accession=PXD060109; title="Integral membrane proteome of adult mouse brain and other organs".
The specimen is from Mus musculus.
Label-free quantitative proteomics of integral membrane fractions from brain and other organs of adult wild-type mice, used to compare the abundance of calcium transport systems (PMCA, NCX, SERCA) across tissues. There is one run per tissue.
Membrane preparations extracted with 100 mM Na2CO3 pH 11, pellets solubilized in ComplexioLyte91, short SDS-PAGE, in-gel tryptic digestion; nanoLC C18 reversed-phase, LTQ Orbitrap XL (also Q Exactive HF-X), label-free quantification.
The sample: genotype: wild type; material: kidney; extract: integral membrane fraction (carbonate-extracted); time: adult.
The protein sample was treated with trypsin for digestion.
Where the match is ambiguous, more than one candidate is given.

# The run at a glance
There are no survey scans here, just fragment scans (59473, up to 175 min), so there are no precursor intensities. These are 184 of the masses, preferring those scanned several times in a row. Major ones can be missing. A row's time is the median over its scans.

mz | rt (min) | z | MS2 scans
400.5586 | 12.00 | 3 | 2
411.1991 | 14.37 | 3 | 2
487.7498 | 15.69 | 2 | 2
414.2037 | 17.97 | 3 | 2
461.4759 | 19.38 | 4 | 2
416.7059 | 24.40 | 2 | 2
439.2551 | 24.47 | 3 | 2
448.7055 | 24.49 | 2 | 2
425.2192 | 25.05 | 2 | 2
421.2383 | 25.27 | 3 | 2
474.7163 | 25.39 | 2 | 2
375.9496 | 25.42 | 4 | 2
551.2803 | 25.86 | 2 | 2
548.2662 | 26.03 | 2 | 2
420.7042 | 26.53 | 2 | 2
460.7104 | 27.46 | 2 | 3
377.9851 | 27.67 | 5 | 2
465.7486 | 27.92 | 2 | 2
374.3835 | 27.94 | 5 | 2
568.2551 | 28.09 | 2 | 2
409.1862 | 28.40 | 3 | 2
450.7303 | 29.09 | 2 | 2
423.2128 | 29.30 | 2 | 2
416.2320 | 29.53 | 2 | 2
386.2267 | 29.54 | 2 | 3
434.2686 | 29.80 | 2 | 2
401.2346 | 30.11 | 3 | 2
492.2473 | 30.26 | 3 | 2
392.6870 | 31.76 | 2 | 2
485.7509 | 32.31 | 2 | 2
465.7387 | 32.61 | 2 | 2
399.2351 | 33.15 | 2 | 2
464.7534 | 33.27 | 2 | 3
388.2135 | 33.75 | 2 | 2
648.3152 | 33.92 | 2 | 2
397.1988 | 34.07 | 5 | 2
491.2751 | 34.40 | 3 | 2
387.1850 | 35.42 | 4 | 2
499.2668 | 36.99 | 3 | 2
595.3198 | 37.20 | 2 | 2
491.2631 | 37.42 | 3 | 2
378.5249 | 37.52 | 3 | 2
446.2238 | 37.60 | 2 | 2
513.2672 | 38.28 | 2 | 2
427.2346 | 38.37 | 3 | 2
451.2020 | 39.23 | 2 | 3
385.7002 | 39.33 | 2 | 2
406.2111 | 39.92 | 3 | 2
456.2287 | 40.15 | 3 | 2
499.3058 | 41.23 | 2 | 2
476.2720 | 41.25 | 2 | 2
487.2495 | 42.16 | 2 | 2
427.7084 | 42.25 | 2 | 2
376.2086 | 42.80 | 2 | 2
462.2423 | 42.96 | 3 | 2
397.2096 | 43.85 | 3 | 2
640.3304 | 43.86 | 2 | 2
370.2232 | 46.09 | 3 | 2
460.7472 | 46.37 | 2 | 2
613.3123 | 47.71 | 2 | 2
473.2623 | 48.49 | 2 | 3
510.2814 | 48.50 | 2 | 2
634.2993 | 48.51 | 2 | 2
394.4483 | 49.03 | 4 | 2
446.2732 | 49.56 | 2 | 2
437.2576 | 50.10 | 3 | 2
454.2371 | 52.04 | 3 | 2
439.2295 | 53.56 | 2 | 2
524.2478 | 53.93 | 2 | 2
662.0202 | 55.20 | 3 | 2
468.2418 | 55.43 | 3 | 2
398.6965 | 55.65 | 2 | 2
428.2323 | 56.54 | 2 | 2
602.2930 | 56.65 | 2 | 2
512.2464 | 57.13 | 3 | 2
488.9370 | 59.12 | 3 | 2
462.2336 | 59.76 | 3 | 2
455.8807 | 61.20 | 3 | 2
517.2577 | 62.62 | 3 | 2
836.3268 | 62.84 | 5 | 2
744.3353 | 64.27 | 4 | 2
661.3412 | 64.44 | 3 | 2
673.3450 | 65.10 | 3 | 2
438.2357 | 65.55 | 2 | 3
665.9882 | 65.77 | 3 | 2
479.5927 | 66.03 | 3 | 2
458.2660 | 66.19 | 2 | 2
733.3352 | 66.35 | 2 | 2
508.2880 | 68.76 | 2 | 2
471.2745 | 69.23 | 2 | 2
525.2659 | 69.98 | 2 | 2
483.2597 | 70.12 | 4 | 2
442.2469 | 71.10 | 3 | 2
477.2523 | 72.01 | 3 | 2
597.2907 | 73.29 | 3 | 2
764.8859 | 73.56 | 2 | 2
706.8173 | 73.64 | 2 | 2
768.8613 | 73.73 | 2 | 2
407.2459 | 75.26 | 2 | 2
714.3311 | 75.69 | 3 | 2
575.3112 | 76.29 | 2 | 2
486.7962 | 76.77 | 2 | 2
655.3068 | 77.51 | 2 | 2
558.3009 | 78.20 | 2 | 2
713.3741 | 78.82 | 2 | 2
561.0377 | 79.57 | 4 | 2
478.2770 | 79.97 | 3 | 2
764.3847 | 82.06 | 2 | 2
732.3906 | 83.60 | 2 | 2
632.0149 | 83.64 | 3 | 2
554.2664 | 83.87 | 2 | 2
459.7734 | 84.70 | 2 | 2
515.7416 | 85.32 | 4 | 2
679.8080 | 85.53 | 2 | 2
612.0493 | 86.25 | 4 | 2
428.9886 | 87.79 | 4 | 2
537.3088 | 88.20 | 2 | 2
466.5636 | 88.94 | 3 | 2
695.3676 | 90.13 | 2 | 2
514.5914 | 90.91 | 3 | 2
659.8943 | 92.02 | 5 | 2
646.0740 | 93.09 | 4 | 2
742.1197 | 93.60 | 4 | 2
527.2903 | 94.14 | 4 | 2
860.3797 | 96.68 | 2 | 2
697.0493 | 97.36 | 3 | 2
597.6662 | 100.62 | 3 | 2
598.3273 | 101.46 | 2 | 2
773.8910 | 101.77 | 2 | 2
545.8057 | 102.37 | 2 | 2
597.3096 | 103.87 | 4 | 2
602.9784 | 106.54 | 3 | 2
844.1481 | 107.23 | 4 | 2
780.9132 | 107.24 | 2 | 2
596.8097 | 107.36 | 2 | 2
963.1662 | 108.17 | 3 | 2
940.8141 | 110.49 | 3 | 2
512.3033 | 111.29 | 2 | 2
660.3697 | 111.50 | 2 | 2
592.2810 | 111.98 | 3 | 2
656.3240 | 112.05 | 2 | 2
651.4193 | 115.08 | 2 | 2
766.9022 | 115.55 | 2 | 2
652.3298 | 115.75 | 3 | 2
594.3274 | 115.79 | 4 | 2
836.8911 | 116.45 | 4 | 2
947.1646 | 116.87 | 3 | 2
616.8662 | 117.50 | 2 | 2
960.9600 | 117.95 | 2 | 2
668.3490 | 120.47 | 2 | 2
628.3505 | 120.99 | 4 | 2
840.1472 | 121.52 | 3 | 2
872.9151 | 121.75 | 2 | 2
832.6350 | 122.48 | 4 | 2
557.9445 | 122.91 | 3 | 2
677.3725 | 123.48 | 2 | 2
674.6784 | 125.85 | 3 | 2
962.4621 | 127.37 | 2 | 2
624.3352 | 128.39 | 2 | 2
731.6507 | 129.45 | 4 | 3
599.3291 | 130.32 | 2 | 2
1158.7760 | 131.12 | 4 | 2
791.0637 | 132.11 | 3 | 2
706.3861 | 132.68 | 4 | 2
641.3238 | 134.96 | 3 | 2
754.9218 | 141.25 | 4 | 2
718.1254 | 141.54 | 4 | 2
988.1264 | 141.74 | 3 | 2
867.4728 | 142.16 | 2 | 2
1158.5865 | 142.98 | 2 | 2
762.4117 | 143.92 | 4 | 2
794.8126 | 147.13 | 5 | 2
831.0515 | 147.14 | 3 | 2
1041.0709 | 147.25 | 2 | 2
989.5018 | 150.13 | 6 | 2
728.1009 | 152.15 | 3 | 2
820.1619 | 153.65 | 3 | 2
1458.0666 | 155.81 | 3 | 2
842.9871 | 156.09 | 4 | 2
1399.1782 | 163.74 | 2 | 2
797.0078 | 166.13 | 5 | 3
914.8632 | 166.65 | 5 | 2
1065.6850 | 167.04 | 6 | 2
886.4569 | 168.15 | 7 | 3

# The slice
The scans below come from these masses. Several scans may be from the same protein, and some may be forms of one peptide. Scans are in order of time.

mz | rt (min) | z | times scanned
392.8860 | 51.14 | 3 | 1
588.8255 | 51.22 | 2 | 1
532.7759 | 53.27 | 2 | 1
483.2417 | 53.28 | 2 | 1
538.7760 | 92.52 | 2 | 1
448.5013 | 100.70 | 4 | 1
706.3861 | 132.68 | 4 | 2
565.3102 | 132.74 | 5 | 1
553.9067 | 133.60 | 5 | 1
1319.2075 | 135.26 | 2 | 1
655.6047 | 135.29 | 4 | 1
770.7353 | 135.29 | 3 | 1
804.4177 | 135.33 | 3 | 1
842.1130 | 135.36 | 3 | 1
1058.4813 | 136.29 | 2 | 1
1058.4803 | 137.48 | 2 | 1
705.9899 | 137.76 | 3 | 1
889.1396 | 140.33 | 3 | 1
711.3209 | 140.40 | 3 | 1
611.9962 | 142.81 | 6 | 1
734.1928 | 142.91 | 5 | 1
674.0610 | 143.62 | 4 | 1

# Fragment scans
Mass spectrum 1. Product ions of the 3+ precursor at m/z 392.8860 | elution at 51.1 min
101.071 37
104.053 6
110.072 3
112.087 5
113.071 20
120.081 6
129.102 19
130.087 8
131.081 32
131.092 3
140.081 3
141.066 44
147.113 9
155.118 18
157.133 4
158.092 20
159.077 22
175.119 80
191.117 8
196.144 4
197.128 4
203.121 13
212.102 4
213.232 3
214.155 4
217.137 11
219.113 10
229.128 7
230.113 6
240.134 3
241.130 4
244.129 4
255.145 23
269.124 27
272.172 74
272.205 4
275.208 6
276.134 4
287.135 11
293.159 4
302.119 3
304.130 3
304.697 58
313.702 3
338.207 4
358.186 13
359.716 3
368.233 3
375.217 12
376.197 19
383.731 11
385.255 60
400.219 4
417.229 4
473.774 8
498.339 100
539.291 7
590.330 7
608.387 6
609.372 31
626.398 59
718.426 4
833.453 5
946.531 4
ID: VMLDKWEKK
Posterior probability: 90%
Fragment matches:
immonium M	104.053
y1-18	129.102
y1-17	130.087
y1	147.113
a2	203.121
y2	275.208
y5^2	359.716
y6^2	417.229
y7^2	473.774
y8^2	539.291
y4	590.330
y5	718.426
y6	833.453
y7	946.531

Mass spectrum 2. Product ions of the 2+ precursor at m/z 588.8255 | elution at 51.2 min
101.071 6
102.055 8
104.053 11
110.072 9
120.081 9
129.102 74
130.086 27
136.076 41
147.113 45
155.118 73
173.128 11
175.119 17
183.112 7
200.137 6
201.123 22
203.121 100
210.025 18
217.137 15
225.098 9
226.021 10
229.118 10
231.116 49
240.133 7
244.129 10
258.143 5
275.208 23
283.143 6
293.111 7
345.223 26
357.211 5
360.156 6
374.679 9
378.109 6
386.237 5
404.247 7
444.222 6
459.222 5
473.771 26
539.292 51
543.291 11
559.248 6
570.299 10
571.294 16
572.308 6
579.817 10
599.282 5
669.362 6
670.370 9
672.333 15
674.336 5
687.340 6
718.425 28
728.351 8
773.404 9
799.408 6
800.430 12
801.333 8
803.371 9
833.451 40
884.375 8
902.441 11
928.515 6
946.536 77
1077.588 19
The same neutral mass as scan 1, in a different charge state and at about the same time. The peaks in common include that scan's y1, y2, y5, y6, y7, y7^2 and y8^2.
ID: VMLDKWEKK
Posterior probability: 99%
Fragment matches:
immonium E	102.055
immonium M	104.053
y1-18	129.102
y1-17	130.086
y1	147.113
internal LD-28	201.123
a2	203.121
internal LD	229.118
b2	231.116
internal EK-18	240.133
internal DK	244.129
internal EK	258.143
y2	275.208
internal LDK	357.211
internal MLD	360.156
y3-18	386.237
y3	404.247
internal KWE	444.222
b4	459.222
y7^2	473.771
y8^2	539.292
internal LDKW	543.291
internal DKWE	559.248
b5-17	570.299
parent-18^2	579.817
y5	718.425
b6	773.404
y6	833.451
b7	902.441
y7	946.536

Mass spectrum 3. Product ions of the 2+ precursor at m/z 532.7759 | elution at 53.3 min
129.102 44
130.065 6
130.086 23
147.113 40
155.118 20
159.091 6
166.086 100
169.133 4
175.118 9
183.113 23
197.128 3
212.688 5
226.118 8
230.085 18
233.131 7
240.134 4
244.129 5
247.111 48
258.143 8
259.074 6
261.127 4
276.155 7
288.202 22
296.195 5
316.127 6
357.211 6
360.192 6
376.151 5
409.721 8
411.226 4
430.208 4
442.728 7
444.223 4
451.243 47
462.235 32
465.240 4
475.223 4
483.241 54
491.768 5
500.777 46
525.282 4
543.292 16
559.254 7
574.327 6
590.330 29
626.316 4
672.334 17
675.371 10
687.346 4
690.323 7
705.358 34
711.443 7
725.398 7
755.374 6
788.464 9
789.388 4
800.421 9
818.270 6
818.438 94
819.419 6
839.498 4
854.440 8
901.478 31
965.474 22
ID: VM[+15.9949]LDKWEK
Posterior probability: 99%
Fragment matches:
y1-18	129.102
y1-17	130.086
y1	147.113
immonium W	159.091
b2-64	183.113
internal M[+15.9949]L-28	233.131
internal DK	244.129
b2	247.111
y2-18	258.143
internal M[+15.9949]L	261.127
y2	276.155
b3-64	296.195
internal WE	316.127
internal LDK	357.211
b3	360.192
internal M[+15.9949]LD	376.151
y6^2	409.721
b4-64	411.226
internal DKW	430.208
y3-18	444.223
y7-64^2	451.243
y3	462.235
b4	475.223
y7^2	483.241
parent-64^2	500.777
internal LDKW	543.292
internal DKWE	559.254
y4	590.330
y5-18	687.346
y5	705.358
b6-64	725.398
b6	789.388
y6-18	800.421
y6	818.438
b7-64	854.440
y7-64	901.478
y7	965.474

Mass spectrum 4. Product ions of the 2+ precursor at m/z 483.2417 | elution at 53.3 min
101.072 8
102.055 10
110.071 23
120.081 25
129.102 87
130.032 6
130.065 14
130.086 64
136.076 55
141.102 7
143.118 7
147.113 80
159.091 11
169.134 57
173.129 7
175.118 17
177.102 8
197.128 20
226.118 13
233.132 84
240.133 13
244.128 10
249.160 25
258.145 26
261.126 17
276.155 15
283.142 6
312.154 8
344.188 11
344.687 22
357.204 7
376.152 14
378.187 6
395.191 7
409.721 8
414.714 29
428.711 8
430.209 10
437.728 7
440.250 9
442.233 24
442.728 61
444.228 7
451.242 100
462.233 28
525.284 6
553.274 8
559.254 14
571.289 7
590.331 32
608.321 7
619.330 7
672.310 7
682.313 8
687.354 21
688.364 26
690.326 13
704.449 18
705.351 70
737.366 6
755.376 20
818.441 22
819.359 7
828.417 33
Against scan 3, this peptide measures about 99.07 Da lighter. Recurring here: scan 3's y1, y2, y3, y4, y5, y6 and y6^2. Shifted by that mass: that scan's b3 to 261.126 (b2 here), b4 to 376.152 (b3 here), b6 to 690.326 (b5 here).
ID: M[+15.9949]LDKWEK
Posterior probability: 99%
Fragment matches:
immonium E	102.055
y1-18	129.102
y1-17	130.086
y1	147.113
immonium W	159.091
b2-64	197.128
a2	233.132
y2-18	258.145
b2	261.126
y2	276.155
b3-64	312.154
b3	376.152
y6^2	409.721
internal DKW	430.209
b4-64	440.250
y3-18	444.228
parent-64^2	451.242
y3	462.233
internal DKWE	559.254
y4	590.331
b5-18	672.310
b5	690.326
y5	705.351
y6	818.441
b6	819.359

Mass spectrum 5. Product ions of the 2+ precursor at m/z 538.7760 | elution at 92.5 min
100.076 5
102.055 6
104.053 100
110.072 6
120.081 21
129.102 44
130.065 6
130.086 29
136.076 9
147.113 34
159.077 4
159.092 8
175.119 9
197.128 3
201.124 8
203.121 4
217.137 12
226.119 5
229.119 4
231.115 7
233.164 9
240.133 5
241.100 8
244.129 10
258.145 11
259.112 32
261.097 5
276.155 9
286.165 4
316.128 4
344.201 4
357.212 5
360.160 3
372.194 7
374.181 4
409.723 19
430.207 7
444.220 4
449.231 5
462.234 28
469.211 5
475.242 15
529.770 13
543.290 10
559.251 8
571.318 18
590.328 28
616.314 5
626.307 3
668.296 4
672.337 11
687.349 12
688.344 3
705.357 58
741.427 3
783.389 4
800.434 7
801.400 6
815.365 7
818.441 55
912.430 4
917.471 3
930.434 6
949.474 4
Compared with scan 3, this peptide measures about 12.00 Da heavier. The peaks in common include that scan's y1, y2, y3, y4, y5, y6 and y6^2. Shifted by that mass: scan 3's b2 to 259.112, b3 to 372.194, b6 to 801.400.
ID: [+27.9949]-VMLDKWEK
Posterior probability: 80%
Fragment matches:
a1	100.076
immonium E	102.055
immonium M	104.053
y1-18	129.102
y1-17	130.086
y1	147.113
immonium W	159.092
internal LD-28	201.124
internal LD	229.119
a2	231.115
b2-18	241.100
internal DK	244.129
y2-18	258.145
b2	259.112
y2	276.155
internal WE	316.128
a3	344.201
internal LDK	357.212
internal MLD	360.160
b3	372.194
y6^2	409.723
internal DKW	430.207
y3-18	444.220
y3	462.234
b4-18	469.211
y7^2	475.242
parent-18^2	529.770
internal LDKW	543.290
internal DKWE	559.251
y4	590.328
y5-18	687.349
y5	705.357
b6-18	783.389
y6-18	800.434
b6	801.400
y6	818.441
b7-18	912.430
b7	930.434
y7	949.474

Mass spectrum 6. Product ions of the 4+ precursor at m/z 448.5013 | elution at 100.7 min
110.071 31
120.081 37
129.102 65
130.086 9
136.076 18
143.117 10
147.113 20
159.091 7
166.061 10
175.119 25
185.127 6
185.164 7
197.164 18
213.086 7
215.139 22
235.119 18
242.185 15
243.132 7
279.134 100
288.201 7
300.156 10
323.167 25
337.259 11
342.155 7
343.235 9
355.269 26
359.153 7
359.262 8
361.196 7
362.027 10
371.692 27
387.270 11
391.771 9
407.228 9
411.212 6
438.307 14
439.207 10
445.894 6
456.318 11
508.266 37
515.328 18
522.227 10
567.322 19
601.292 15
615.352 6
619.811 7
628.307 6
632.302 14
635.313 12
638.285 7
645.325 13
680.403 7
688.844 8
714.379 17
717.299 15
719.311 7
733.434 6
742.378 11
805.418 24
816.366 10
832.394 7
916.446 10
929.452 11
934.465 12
ID: KLLTPGFHYDVLKPY
Posterior probability: 90%
Fragment matches:
immonium H	110.071
immonium F	120.081
immonium Y	136.076
b2	242.185
y2	279.134
b3-18	337.259
internal GFH	342.155
b3	355.269
y3	407.228
b4-18	438.307
internal PGFH	439.207
y11^3	445.894
b4	456.318
y10^2	619.811
internal PGFHYD	717.299

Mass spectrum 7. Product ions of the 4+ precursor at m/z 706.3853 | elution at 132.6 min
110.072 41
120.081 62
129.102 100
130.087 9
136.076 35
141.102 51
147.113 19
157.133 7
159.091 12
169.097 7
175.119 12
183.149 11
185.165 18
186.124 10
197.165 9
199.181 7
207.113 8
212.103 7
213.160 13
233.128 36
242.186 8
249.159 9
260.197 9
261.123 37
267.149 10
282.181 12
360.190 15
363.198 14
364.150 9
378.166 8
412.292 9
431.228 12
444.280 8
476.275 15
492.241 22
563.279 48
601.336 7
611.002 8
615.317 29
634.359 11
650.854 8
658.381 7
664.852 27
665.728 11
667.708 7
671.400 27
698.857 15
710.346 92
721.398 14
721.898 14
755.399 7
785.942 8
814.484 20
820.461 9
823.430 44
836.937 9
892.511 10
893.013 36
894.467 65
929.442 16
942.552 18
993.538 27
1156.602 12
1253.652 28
ID: K[+57.0215]LLTPGFHYDVLKPYVAIFAESTR
Posterior probability: 40%
Alternatives: [+57.0215]-KLLTPGFHYDVLKPYVAIFAESTR 25%
Same sequence; the site is what is uncertain.
Fragment matches (top candidate):
immonium H	110.072
immonium F	120.081
immonium Y	136.076
b2-18^2	141.102
y1	175.119
internal VL-28	185.165
internal VL	213.160
internal PY-28	233.128
internal LK	242.186
internal PY	261.123
b2-17	282.181
internal PYV	360.190
y3	363.198
internal YDV	378.166
b3	412.292
internal PYVA	431.228
b8^2	476.275
y4	492.241
y5	563.279
b10^2	615.317
b11^2	664.852
y6	710.346
b12^2	721.398
b12^2 M+1	721.898
b7	814.484
y7	823.430
y8	894.467
y9	993.538
y10	1156.602
y11	1253.652

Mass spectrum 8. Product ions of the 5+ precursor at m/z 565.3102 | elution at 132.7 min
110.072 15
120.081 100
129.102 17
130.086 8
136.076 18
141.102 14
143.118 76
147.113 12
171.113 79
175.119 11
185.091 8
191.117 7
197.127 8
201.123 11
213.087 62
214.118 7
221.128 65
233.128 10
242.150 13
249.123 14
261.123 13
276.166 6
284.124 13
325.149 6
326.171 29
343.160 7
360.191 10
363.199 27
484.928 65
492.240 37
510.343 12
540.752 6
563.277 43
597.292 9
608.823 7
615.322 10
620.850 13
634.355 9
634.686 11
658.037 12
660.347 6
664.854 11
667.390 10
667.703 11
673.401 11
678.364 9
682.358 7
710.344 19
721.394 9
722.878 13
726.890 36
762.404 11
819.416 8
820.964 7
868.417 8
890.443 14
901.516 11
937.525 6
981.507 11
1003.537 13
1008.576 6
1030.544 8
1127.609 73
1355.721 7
ID: KLLTPGFH[+57.0215]YDVLKPYVAIFAESTR
Posterior probability: 30%
Alternatives: KLLTPGFHYD[+57.0215]VLKPYVAIFAESTR 5%
Same sequence; the site is what is uncertain.
Fragment matches (top candidate):
immonium H	110.072
immonium F	120.081
immonium Y	136.076
y1	175.119
y2	276.166
internal PYV	360.191
y3	363.199
y4	492.240
y5	563.277
b10^2	615.322
b11^2	664.854
y6	710.344
b12^2	721.394

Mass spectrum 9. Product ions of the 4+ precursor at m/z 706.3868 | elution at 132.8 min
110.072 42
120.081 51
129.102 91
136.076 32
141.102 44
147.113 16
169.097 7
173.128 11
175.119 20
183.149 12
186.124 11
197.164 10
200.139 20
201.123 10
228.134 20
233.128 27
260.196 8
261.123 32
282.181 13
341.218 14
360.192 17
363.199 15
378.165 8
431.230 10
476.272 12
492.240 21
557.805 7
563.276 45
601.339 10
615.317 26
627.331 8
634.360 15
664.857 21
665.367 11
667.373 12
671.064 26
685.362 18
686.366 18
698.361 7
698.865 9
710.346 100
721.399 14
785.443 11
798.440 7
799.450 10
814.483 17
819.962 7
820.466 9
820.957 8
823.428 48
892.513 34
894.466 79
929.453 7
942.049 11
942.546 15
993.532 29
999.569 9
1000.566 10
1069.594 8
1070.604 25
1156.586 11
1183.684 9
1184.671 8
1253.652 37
ID: K[+57.0215]LLTPGFHYDVLKPYVAIFAESTR
Posterior probability: 55%
Alternatives: [+57.0215]-KLLTPGFHYDVLKPYVAIFAESTR 30%
Same sequence; the site is what is uncertain.
Fragment matches (top candidate):
immonium H	110.072
immonium F	120.081
immonium Y	136.076
b2-18^2	141.102
y1	175.119
internal PY-28	233.128
internal PY	261.123
b2-17	282.181
internal PYV	360.192
y3	363.199
internal YDV	378.165
internal PYVA	431.230
b8^2	476.272
y4	492.240
b9^2	557.805
y5	563.276
b10^2	615.317
y11^2	627.331
b11^2	664.857
b17^3	667.373
y6	710.346
b12^2	721.399
b13^2	785.443
b7	814.483
y7	823.428
y8	894.466
y9	993.532
b17^2	1000.566
y10	1156.586
y11	1253.652

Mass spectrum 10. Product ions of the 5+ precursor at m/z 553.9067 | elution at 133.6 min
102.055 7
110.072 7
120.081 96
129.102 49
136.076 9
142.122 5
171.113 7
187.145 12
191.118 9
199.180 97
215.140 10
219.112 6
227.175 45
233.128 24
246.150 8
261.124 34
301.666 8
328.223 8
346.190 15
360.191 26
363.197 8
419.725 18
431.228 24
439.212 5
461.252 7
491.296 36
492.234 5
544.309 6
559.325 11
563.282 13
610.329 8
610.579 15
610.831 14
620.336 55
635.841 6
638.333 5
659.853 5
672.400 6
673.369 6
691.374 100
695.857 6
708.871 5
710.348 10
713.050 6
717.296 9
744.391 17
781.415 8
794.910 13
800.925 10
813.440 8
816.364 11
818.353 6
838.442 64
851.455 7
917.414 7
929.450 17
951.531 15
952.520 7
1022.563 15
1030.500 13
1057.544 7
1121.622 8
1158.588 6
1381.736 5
ID: no reliable match

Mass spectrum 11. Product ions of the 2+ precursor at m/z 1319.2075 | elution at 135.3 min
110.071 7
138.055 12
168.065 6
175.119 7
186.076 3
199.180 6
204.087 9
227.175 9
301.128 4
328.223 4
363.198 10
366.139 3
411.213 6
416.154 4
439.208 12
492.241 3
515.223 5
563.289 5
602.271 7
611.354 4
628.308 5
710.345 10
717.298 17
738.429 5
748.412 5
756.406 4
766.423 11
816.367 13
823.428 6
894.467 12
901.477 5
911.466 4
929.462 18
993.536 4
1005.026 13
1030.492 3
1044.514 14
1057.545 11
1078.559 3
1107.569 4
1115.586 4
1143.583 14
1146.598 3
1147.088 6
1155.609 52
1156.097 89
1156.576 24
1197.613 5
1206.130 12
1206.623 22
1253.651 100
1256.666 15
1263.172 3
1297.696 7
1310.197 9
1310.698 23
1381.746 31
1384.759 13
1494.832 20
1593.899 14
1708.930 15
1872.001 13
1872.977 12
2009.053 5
ID: LLTPGFHYDVLKPYVAIFAESTR
Posterior probability: 99%
Fragment matches:
immonium H	110.071
y1	175.119
a2	199.180
b2	227.175
internal HY	301.128
b3	328.223
y3	363.198
internal HYD	416.154
internal PGFH	439.208
y4	492.241
internal HYDV	515.223
internal PGFHY	602.271
b6-18	611.354
y6	710.345
internal PGFHYD	717.298
a7	738.429
b7-18	748.412
b7	766.423
y7	823.428
y8	894.467
y9	993.536
y17^2	1005.026
b9	1044.514
y18^2	1078.559
a10	1115.586
b10	1143.583
y20-18^2	1146.598
y20-17^2	1147.088
y21-17^2	1197.613
y21^2	1206.130
y21^2 M+1	1206.623
y11	1253.651
b11	1256.666
parent-18^2	1310.197
parent-17^2	1310.698
y12	1381.746
b12	1384.759
y13	1494.832
y14	1593.899
y15	1708.930
y16	1872.001
y17	2009.053

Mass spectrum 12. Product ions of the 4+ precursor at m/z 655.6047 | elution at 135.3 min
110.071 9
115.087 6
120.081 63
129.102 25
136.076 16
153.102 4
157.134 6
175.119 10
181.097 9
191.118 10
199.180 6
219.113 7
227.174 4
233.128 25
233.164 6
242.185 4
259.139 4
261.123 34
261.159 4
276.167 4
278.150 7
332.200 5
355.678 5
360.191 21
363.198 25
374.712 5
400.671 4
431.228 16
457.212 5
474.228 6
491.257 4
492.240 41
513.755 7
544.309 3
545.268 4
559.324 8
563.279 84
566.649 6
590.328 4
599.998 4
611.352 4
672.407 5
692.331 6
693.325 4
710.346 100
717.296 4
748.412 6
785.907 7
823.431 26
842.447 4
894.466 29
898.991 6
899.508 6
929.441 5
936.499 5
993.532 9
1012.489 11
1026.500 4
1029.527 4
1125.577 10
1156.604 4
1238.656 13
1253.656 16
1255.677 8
Compared with scan 11, the neutral mass is about 18.01 Da lighter. Shared peaks include scan 11's y1, y3, y4, y6, y7, y8, y9 and y11. Moved by the same mass: that scan's b7 to 748.412, b9 to 1026.500, b10 to 1125.577, b11 to 1238.656.
ID: LLT[-18.0106]PGFHYDVLKPYVAIFAESTR
Posterior probability: 85%
Fragment matches:
immonium H	110.071
immonium F	120.081
immonium Y	136.076
internal T[-18.0106]P-28	153.102
y1	175.119
internal T[-18.0106]P	181.097
internal FA-28	191.118
a2	199.180
internal FA	219.113
b2	227.174
internal PY-28	233.128
internal IF-28	233.164
internal LK	242.185
y2-17	259.139
internal PY	261.123
internal IF	261.159
y2	276.167
y6^2	355.678
internal PYV	360.191
y3	363.198
b7^2	374.712
internal PYVA	431.228
y4-18	474.228
y4	492.240
b9^2	513.755
internal PYVAI	544.309
y5-18	545.268
y5	563.279
b6	611.352
y6-18	692.331
y6-17	693.325
y6	710.346
internal PGFHYD	717.296
b7	748.412
y7	823.431
y8	894.466
b16^2	898.991
y16^2	936.499
y9	993.532
b9	1026.500
b10	1125.577
y10	1156.604
b11	1238.656
y11	1253.656

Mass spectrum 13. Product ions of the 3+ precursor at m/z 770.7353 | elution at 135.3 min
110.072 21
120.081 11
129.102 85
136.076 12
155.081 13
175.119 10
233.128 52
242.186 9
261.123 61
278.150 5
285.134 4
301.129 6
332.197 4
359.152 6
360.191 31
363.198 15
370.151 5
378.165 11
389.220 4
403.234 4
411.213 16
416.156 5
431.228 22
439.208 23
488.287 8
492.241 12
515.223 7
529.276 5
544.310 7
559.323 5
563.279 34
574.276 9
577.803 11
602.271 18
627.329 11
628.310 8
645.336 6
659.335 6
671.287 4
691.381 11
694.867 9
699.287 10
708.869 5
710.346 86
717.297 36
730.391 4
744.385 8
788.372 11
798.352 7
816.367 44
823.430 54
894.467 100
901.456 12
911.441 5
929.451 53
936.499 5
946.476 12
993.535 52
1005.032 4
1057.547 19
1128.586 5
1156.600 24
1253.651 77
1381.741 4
Compared with scan 11, the neutral mass is about 327.22 Da lighter. The peaks in common include that scan's y4, y6, y7, y8, y9, y11, y12 and y17^2. Shifted by that mass: scan 11's b7 to 439.208 (b4 here), b9 to 717.297 (b6 here), b10 to 816.367 (b7 here), b11 to 929.451 (b8 here), b12 to 1057.547 (b9 here).
ID: PGFHYDVLKPYVAIFAESTR
Posterior probability: 99%
Fragment matches:
immonium H	110.072
immonium F	120.081
immonium Y	136.076
b2	155.081
y1	175.119
internal PY-28	233.128
internal LK	242.186
internal PY	261.123
internal FH	285.134
internal HY	301.129
internal AIF	332.197
b6^2	359.152
internal PYV	360.191
y3	363.198
internal YDV	378.165
internal KPY	389.220
internal AIFA	403.234
a4	411.213
internal HYD	416.156
internal PYVA	431.228
b4	439.208
internal KPYV	488.287
y4	492.241
internal HYDV	515.223
b9^2	529.276
internal PYVAI	544.310
y5	563.279
a5	574.276
b10^2	577.803
b5	602.271
y11^2	627.329
b11^2	659.335
y12^2	691.381
b6-18	699.287
b12^2	708.869
y6	710.346
b6	717.297
b13^2	744.385
a7	788.372
b7-18	798.352
b7	816.367
y7	823.430
y8	894.467
a8	901.456
b8-18	911.441
b8	929.451
y16^2	936.499
y9	993.535
y17^2	1005.032
b9	1057.547
y10	1156.600
y11	1253.651
y12	1381.741

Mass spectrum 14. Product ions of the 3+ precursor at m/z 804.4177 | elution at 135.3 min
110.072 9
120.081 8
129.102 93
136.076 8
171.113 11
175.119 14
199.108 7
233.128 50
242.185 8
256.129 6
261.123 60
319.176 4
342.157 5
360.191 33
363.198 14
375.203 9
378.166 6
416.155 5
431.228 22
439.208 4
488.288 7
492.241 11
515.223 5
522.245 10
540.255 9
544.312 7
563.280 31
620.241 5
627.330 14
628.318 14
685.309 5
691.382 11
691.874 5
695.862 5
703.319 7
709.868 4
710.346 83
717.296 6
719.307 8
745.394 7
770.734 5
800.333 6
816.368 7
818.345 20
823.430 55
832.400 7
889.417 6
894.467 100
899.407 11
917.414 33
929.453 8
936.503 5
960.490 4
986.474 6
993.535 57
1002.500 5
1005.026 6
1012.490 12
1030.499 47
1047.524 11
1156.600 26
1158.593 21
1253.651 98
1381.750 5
Compared with scan 13, the neutral mass is about 101.05 Da heavier. Shared peaks include that scan's y9, y10, y11, y11^2, y12, y12^2, y16^2 and y17^2. Shifted by that mass: that scan's b2 to 256.129 (b3 here), b4 to 540.255 (b5 here), b5 to 703.319 (b6 here), b6 to 818.345 (b7 here), b7 to 917.414 (b8 here).
ID: TPGFHYDVLKPYVAIFAESTR
Posterior probability: 99%
Fragment matches:
immonium H	110.072
immonium F	120.081
immonium Y	136.076
a2	171.113
y1	175.119
b2	199.108
internal PY-28	233.128
internal LK	242.185
b3	256.129
internal PY	261.123
internal GFH	342.157
internal PYV	360.191
y3	363.198
internal YDV	378.166
internal HYD	416.155
internal PYVA	431.228
internal PGFH	439.208
internal KPYV	488.288
y4	492.241
internal HYDV	515.223
b5-18	522.245
b5	540.255
internal PYVAI	544.312
y5	563.280
y11^2	627.330
b6-18	685.309
y12^2	691.382
b6	703.319
y6	710.346
internal PGFHYD	717.296
y20^3	770.734
b7-18	800.333
b7	818.345
y7	823.430
a8	889.417
y8	894.467
b8-18	899.407
b8	917.414
y16^2	936.503
y9	993.535
a9	1002.500
y17^2	1005.026
b9-18	1012.490
b9	1030.499
y10	1156.600
b10	1158.593
y11	1253.651
y12	1381.750

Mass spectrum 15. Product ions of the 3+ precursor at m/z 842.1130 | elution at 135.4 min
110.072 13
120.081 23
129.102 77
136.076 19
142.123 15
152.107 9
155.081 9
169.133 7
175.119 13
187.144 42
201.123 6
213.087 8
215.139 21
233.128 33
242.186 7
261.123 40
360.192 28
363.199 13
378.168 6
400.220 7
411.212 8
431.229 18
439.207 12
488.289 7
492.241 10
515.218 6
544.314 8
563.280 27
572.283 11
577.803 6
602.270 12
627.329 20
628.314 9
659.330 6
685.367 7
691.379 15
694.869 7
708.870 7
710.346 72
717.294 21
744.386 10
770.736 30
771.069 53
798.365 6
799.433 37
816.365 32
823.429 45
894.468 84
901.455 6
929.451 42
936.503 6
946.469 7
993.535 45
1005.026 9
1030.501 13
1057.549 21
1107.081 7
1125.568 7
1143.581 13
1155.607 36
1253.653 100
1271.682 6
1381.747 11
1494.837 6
Compared with scan 11, the neutral mass is about 113.08 Da lighter. Recurring here: scan 11's y6, y7, y8, y9, y11, y12, y13 and y17^2. Moved by the same mass: that scan's b3 to 215.139 (b2 here), b10 to 1030.501 (b9 here), b11 to 1143.581 (b10 here), b12 to 1271.682 (b11 here).
ID: LTPGFHYDVLKPYVAIFAESTR
Posterior probability: 99%
Fragment matches:
immonium H	110.072
immonium F	120.081
immonium Y	136.076
internal PG	155.081
y1	175.119
a2	187.144
b2	215.139
internal PY-28	233.128
internal LK	242.186
internal PY	261.123
internal PYV	360.192
y3	363.199
internal YDV	378.168
internal PYVA	431.229
internal PGFH	439.207
internal KPYV	488.289
y4	492.241
internal PYVAI	544.314
y5	563.280
internal PGFHY	602.270
y11^2	627.329
y12^2	691.379
y6	710.346
internal PGFHYD	717.294
y20^3	770.736
y20^3 M+1	771.069
y7	823.429
y8	894.468
y16^2	936.503
y9	993.535
y17^2	1005.026
b9	1030.501
y19^2	1107.081
b10-18	1125.568
b10	1143.581
y20^2	1155.607
y11	1253.653
b11	1271.682
y12	1381.747
y13	1494.837

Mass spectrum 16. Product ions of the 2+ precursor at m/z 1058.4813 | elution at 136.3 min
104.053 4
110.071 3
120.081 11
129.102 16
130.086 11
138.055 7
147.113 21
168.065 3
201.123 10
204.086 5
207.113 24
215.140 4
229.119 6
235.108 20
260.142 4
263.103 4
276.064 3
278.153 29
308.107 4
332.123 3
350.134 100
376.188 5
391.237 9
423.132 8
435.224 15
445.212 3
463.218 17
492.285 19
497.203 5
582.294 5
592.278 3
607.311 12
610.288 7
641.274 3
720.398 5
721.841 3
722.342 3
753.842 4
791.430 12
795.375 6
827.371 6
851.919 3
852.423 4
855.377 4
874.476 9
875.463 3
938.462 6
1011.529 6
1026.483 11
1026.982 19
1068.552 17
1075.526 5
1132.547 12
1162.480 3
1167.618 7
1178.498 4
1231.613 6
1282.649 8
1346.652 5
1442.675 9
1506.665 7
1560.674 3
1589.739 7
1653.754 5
ID: SFDIFC[+57.0215]DVGHM[+15.9949]ALDTLMK
Posterior probability: 99%
Fragment matches:
immonium M	104.053
immonium H	110.071
immonium F	120.081
y1-18	129.102
y1-17	130.086
y1	147.113
internal DI-28	201.123
a2	207.113
internal TL	215.140
internal DI	229.119
b2	235.108
y2-18	260.142
internal FD	263.103
internal C[+57.0215]D	276.064
y2	278.153
internal FC[+57.0215]	308.107
b3-18	332.123
b3	350.134
internal FDI	376.188
y3	391.237
internal FC[+57.0215]D	423.132
a4	435.224
b4-18	445.212
b4	463.218
y4	492.285
a5	582.294
b5-18	592.278
y5	607.311
b5	610.288
y6	720.398
y13-64^2	721.841
y13-64^2 M+1	722.342
y13^2	753.842
y7	791.430
y14-64^2	795.375
y14^2	827.371
y8-64	874.476
y8	938.462
y9-64	1011.529
parent-64^2	1026.483
parent-64^2 M+1	1026.982
y10-64	1068.552
y9	1075.526
y10	1132.547
y11-64	1167.618
b10	1178.498
y11	1231.613
y12-64	1282.649
y12	1346.652
y13-64	1442.675
y13	1506.665
b14-64	1560.674
y14-64	1589.739
y14	1653.754

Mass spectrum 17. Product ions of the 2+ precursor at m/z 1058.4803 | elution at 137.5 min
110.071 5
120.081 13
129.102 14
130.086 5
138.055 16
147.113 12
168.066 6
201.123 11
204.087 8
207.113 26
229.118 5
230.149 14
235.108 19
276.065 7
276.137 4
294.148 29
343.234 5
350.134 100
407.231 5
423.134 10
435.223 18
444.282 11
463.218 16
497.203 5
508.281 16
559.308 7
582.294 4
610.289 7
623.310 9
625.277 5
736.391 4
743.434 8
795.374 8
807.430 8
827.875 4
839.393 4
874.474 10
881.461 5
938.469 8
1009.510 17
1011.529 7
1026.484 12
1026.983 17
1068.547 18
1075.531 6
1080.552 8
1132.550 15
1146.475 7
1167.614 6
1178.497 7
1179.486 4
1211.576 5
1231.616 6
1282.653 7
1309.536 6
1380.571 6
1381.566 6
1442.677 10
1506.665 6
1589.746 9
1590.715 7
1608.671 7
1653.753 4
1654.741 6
The same precursor as scan 16. A modification may sit on another residue here, which would move the fragments between the two sites. Shared peaks include scan 16's b10, y1, y8, y9, y10, y11, y13 and y14.
ID: SFDIFC[+57.0215]DVGHMALDTLM[+15.9949]K
Posterior probability: 99%
Fragment matches:
immonium H	110.071
immonium F	120.081
y1-18	129.102
y1-17	130.086
y1	147.113
internal DI-28	201.123
a2	207.113
internal DI	229.118
y2-64	230.149
b2	235.108
internal C[+57.0215]D	276.065
y2-18	276.137
y2	294.148
y3-64	343.234
b3	350.134
y3	407.231
internal FC[+57.0215]D	423.134
a4	435.223
y4-64	444.282
b4	463.218
y4	508.281
y5-64	559.308
a5	582.294
b5	610.289
y5	623.310
y6	736.391
y7-64	743.434
y7	807.430
y8-64	874.474
y8	938.469
y9-64	1011.529
parent-64^2	1026.484
parent-64^2 M+1	1026.983
y10-64	1068.547
y9	1075.531
y10	1132.550
y11-64	1167.614
b10	1178.497
y11	1231.616
y12-64	1282.653
b11	1309.536
b12	1380.571
b12 M+1	1381.566
y13-64	1442.677
y13	1506.665
y14-64	1589.746
b14	1608.671
y14	1653.753

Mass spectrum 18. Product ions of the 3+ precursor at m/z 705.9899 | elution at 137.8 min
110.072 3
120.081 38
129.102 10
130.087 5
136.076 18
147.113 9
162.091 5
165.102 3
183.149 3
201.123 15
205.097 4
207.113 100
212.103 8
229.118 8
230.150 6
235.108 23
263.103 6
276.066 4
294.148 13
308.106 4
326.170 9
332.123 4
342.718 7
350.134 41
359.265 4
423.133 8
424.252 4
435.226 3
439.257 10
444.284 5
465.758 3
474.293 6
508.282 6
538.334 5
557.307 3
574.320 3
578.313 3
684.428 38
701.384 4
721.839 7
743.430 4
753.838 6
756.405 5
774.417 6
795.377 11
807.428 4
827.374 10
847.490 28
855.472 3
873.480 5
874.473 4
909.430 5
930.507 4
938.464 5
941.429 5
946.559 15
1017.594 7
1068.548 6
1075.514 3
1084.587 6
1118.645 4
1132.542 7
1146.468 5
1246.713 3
Same neutral mass as scan 16, at another charge. A modification may sit on another residue here, which would move the fragments between the two sites. The peaks in common include that scan's b2, b3, y1, y8, y10, y13^2 and y14^2.
ID: SFDIFC[+57.0215]DVGHMALDTLM[+15.9949]K
Posterior probability: 99%
Fragment matches:
immonium H	110.072
immonium F	120.081
y1-18	129.102
y1-17	130.087
y1	147.113
internal DI-28	201.123
a2	207.113
internal DI	229.118
y2-64	230.150
b2	235.108
internal FD	263.103
internal C[+57.0215]D	276.066
y2	294.148
internal FC[+57.0215]	308.106
b3-18	332.123
b3	350.134
internal FC[+57.0215]D	423.133
y4-64	444.284
y4	508.282
y13-64^2	721.839
y7-64	743.430
y13^2	753.838
y14-64^2	795.377
y7	807.428
y14^2	827.374
y8-64	874.473
y16-64^2	909.430
y8	938.464
y16^2	941.429
y10-64	1068.548
y10	1132.542

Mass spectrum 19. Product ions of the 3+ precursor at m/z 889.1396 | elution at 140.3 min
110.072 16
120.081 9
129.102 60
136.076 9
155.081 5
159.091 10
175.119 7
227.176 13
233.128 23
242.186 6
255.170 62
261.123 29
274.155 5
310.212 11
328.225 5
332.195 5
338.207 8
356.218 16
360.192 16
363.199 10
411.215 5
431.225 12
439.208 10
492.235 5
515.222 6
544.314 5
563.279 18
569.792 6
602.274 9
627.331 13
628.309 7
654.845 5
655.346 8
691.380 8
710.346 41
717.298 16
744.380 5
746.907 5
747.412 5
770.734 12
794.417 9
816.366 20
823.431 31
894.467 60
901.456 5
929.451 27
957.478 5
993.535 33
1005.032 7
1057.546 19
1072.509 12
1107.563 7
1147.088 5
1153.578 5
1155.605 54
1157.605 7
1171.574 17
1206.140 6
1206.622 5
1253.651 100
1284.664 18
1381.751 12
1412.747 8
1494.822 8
Compared with scan 11, the neutral mass is about 28.00 Da heavier. The peaks in common include that scan's y7, y8, y9, y11, y12, y13, y17^2 and y21^2. Moved by the same mass: that scan's b2 to 255.170, b3 to 356.218, b7 to 794.417, b9 to 1072.509, b10 to 1171.574.
ID: [+27.9949]-LLTPGFHYDVLKPYVAIFAESTR
Posterior probability: 70%
Fragment matches:
immonium H	110.072
immonium F	120.081
immonium Y	136.076
internal PG	155.081
y1	175.119
a2	227.176
internal PY-28	233.128
internal LK	242.186
b2	255.170
internal PY	261.123
a3	328.225
internal AIF	332.195
b3-18	338.207
b3	356.218
internal PYV	360.192
y3	363.199
internal PYVA	431.225
internal PGFH	439.208
y4	492.235
internal HYDV	515.222
internal PYVAI	544.314
y5	563.279
y10-18^2	569.792
internal PGFHY	602.274
y11^2	627.331
y12^2	691.380
y6	710.346
internal PGFHYD	717.298
y20^3	770.734
b7	794.417
y7	823.431
y8	894.467
b8	957.478
y9	993.535
y17^2	1005.032
b9	1072.509
y20-17^2	1147.088
b10-18	1153.578
y20^2	1155.605
b10	1171.574
y21^2	1206.140
y11	1253.651
b11	1284.664
y12	1381.751
b12	1412.747
y13	1494.822

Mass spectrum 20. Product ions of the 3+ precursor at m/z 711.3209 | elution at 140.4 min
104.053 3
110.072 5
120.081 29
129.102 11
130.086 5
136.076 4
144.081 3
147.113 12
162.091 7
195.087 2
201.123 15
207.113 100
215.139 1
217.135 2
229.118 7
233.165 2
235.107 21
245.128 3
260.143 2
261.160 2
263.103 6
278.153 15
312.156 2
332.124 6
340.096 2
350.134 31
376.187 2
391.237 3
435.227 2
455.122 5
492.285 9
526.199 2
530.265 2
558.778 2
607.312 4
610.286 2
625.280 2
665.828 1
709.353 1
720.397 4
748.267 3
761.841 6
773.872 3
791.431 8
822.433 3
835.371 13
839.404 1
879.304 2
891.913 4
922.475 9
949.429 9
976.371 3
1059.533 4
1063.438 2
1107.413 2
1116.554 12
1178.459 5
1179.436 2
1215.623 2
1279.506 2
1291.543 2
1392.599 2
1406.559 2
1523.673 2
Compared with scan 16, the neutral mass is about 15.99 Da heavier. Shared peaks include scan 16's b5, y1, y2, y3, y4, y5, y6 and y7. Shifted by that mass, divided by the ion's charge: scan 16's y13^2 to 761.841, y14^2 to 835.371.
ID: SFDIFC[+57.0215]DVGH[+15.9949]M[+15.9949]ALDTLMK
Posterior probability: 99%
Fragment matches:
immonium M	104.053
immonium H	110.072
immonium F	120.081
y1-18	129.102
y1-17	130.086
y1	147.113
internal DI-28	201.123
a2	207.113
internal TL	215.139
internal DI	229.118
internal IF-28	233.165
b2	235.107
y2-18	260.143
internal IF	261.160
internal FD	263.103
y2	278.153
b3-18	332.124
b3	350.134
internal FDI	376.187
y3	391.237
y4	492.285
y5	607.312
b5	610.286
y6	720.397
y13^2	761.841
y7	791.431
y14^2	835.371
y15^2	891.913
y16^2	949.429

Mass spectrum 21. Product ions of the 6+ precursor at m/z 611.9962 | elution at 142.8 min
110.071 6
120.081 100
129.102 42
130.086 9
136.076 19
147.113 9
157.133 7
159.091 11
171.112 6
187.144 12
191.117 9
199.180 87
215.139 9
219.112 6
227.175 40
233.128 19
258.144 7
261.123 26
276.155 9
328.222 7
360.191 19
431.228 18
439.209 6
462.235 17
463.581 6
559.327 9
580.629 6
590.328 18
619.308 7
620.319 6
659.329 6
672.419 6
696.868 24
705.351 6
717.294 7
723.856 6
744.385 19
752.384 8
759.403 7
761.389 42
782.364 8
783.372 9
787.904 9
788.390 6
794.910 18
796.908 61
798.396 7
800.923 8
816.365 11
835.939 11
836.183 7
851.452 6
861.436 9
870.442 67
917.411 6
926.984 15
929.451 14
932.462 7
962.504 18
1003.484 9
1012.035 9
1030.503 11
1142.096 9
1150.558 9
Against scan 3, this peptide measures about 2602.40 Da heavier. The peaks in common include scan 3's y1, y2, y3, y4 and y5.
ID: LLTPGFHYDVLKPYVAIFAESTRVMLDKWEK
Posterior probability: 99%
Fragment matches:
immonium H	110.071
immonium F	120.081
y1-18	129.102
y1-17	130.086
immonium Y	136.076
y1	147.113
immonium W	159.091
internal VA	171.112
internal LT-28	187.144
internal FA-28	191.117
a2	199.180
internal LT	215.139
internal FA	219.112
b2	227.175
internal PY-28	233.128
y2-18	258.144
internal PY	261.123
y2	276.155
b3	328.222
internal PYV	360.191
internal PYVA	431.228
internal PGFH	439.209
y3	462.235
y14^3	580.629
y4	590.328
y11^2	696.868
y5	705.351
internal PGFHYD	717.294
y12-18^2	752.384
y12^2	761.389
y13-18^2	787.904
y13-17^2	788.390
y13^2	796.908
y14-18^2	861.436
y14^2	870.442
y15^2	926.984
y7-17	932.462
y16^2	962.504
y17^2	1012.035
y19^2	1142.096

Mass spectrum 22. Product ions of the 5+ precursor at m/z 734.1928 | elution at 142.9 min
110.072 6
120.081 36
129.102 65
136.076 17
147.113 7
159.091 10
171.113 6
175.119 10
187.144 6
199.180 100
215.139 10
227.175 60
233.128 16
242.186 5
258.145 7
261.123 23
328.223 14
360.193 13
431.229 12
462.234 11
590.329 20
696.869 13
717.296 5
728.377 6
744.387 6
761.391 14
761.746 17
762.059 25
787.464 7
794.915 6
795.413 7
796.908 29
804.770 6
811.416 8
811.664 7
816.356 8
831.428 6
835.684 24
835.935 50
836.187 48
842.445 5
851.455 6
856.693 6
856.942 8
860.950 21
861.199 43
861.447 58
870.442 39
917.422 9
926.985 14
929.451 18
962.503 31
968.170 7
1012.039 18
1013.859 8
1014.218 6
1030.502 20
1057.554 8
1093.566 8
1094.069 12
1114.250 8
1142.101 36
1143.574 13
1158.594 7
Same neutral mass as scan 21, in a different charge state and at about the same time. Recurring here: scan 21's y11^2, y12^2, y13^2, y14^2, y15^2, y16^2, y17^2 and y19^2.
ID: LLTPGFHYDVLKPYVAIFAESTRVMLDKWEK
Posterior probability: 99%
Fragment matches:
immonium H	110.072
immonium F	120.081
y1-18	129.102
immonium Y	136.076
y1	147.113
immonium W	159.091
internal VA	171.113
internal LT-28	187.144
a2	199.180
internal LT	215.139
b2	227.175
internal PY-28	233.128
internal LK	242.186
y2-18	258.145
internal PY	261.123
b3	328.223
internal PYV	360.193
internal PYVA	431.229
y3	462.234
y4	590.329
y11^2	696.869
internal PGFHYD	717.296
y12^2	761.391
y13^2	796.908
y14^2	870.442
y15^2	926.985
y16^2	962.503
y17^2	1012.039
y18^2	1093.566
y18^2 M+1	1094.069
y19^2	1142.101
b10	1143.574

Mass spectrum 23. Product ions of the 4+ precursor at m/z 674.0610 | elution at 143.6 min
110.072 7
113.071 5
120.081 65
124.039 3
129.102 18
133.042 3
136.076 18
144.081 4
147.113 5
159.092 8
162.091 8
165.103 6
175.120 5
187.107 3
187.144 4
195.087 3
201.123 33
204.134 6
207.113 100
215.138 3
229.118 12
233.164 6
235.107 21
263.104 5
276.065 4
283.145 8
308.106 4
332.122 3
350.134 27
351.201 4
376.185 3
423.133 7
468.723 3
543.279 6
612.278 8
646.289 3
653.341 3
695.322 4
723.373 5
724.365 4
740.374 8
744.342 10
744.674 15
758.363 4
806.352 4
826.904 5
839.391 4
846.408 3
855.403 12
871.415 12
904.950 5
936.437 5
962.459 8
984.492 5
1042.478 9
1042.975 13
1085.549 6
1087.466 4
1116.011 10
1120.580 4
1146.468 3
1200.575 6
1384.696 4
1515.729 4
Compared with scan 20, the neutral mass is about 561.27 Da heavier. The peaks in common include scan 20's b2, b3 and y1. Moved by the same mass, divided by the ion's charge: scan 20's y13^2 to 1042.478 (y18^2 here), y14^2 to 1116.011 (y19^2 here).
ID: SFDIFC[+57.0215]DVGHMALDTLMKC[+57.0215]TFGK
Posterior probability: 99%
Fragment matches:
immonium H	110.072
immonium F	120.081
y1-18	129.102
immonium C(cam)	133.042
y1	147.113
y2-17	187.107
internal TL-28	187.144
internal GH	195.087
internal DI-28	201.123
y2	204.134
a2	207.113
internal TL	215.138
internal DI	229.118
b2	235.107
internal FD	263.104
internal C[+57.0215]D	276.065
internal FC[+57.0215]	308.106
b3-18	332.122
b3	350.134
y3	351.201
internal FDI	376.185
internal FC[+57.0215]D	423.133
y9^2	543.279
y5	612.278
y18^3	695.322
y6	740.374
y19^3	744.342
y19^3 M+1	744.674
y13^2	758.363
y14^2	826.904
y15-18^2	846.408
y15^2	855.403
y7	871.415
y16^2	904.950
y17^2	962.459
y8	984.492
y18^2	1042.478
y18^2 M+1	1042.975
y9	1085.549
y19^2	1116.011
y10	1200.575
y12	1384.696
y13	1515.729

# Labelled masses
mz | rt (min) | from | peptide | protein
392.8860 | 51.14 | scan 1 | VMLDKWEKK | Cyp4b1
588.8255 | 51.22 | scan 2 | VMLDKWEKK | Cyp4b1
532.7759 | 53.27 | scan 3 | VM[+15.9949]LDKWEK | Cyp4b1 (or a close relative)
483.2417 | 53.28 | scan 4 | M[+15.9949]LDKWEK | Cyp4b1 (or a close relative)
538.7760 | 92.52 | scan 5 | [+27.9949]-VMLDKWEK (uncertain) | Cyp4b1 (or a close relative), if the peptide is right
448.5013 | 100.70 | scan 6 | KLLTPGFHYDVLKPY | Cyp4b1
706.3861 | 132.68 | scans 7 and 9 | K[+57.0215]LLTPGFHYDVLKPYVAIFAESTR (site uncertain) | Cyp4b1
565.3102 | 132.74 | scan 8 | KLLTPGFH[+57.0215]YDVLKPYVAIFAESTR (only a guess) | Cyp4b1, if the peptide is right
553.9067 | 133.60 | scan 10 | not assigned | -
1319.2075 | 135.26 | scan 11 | LLTPGFHYDVLKPYVAIFAESTR | Cyp4b1
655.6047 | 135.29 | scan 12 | LLT[-18.0106]PGFHYDVLKPYVAIFAESTR | Cyp4b1
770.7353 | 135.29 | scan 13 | PGFHYDVLKPYVAIFAESTR | Cyp4b1
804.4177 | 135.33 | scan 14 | TPGFHYDVLKPYVAIFAESTR | Cyp4b1
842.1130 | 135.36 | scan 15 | LTPGFHYDVLKPYVAIFAESTR | Cyp4b1
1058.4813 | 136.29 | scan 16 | SFDIFC[+57.0215]DVGHM[+15.9949]ALDTLMK | Cyp4b1
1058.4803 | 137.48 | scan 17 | SFDIFC[+57.0215]DVGHMALDTLM[+15.9949]K | Cyp4b1
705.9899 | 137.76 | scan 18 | SFDIFC[+57.0215]DVGHMALDTLM[+15.9949]K | Cyp4b1
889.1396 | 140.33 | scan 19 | [+27.9949]-LLTPGFHYDVLKPYVAIFAESTR (uncertain) | Cyp4b1, if the peptide is right
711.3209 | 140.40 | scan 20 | SFDIFC[+57.0215]DVGH[+15.9949]M[+15.9949]ALDTLMK | Cyp4b1
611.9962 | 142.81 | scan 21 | LLTPGFHYDVLKPYVAIFAESTRVMLDKWEK | Cyp4b1
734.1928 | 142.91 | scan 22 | LLTPGFHYDVLKPYVAIFAESTRVMLDKWEK | Cyp4b1
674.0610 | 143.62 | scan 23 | SFDIFC[+57.0215]DVGHMALDTLMKC[+57.0215]TFGK | Cyp4b1

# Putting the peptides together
- Scans 1, 2, 3, 4, 6, 9, 11, 12, 13, 14, 15, 16, 17, 18, 20, 21, 22 and 23: 12 peptides of Cytochrome P450 4B1 (Cyp4b1, Q64462). These scans cover residues 139-171 and 177-199 of its 511 residues. 2 of the peptides could also come from a close relative. Scans 5, 7, 8 and 19 may belong here too.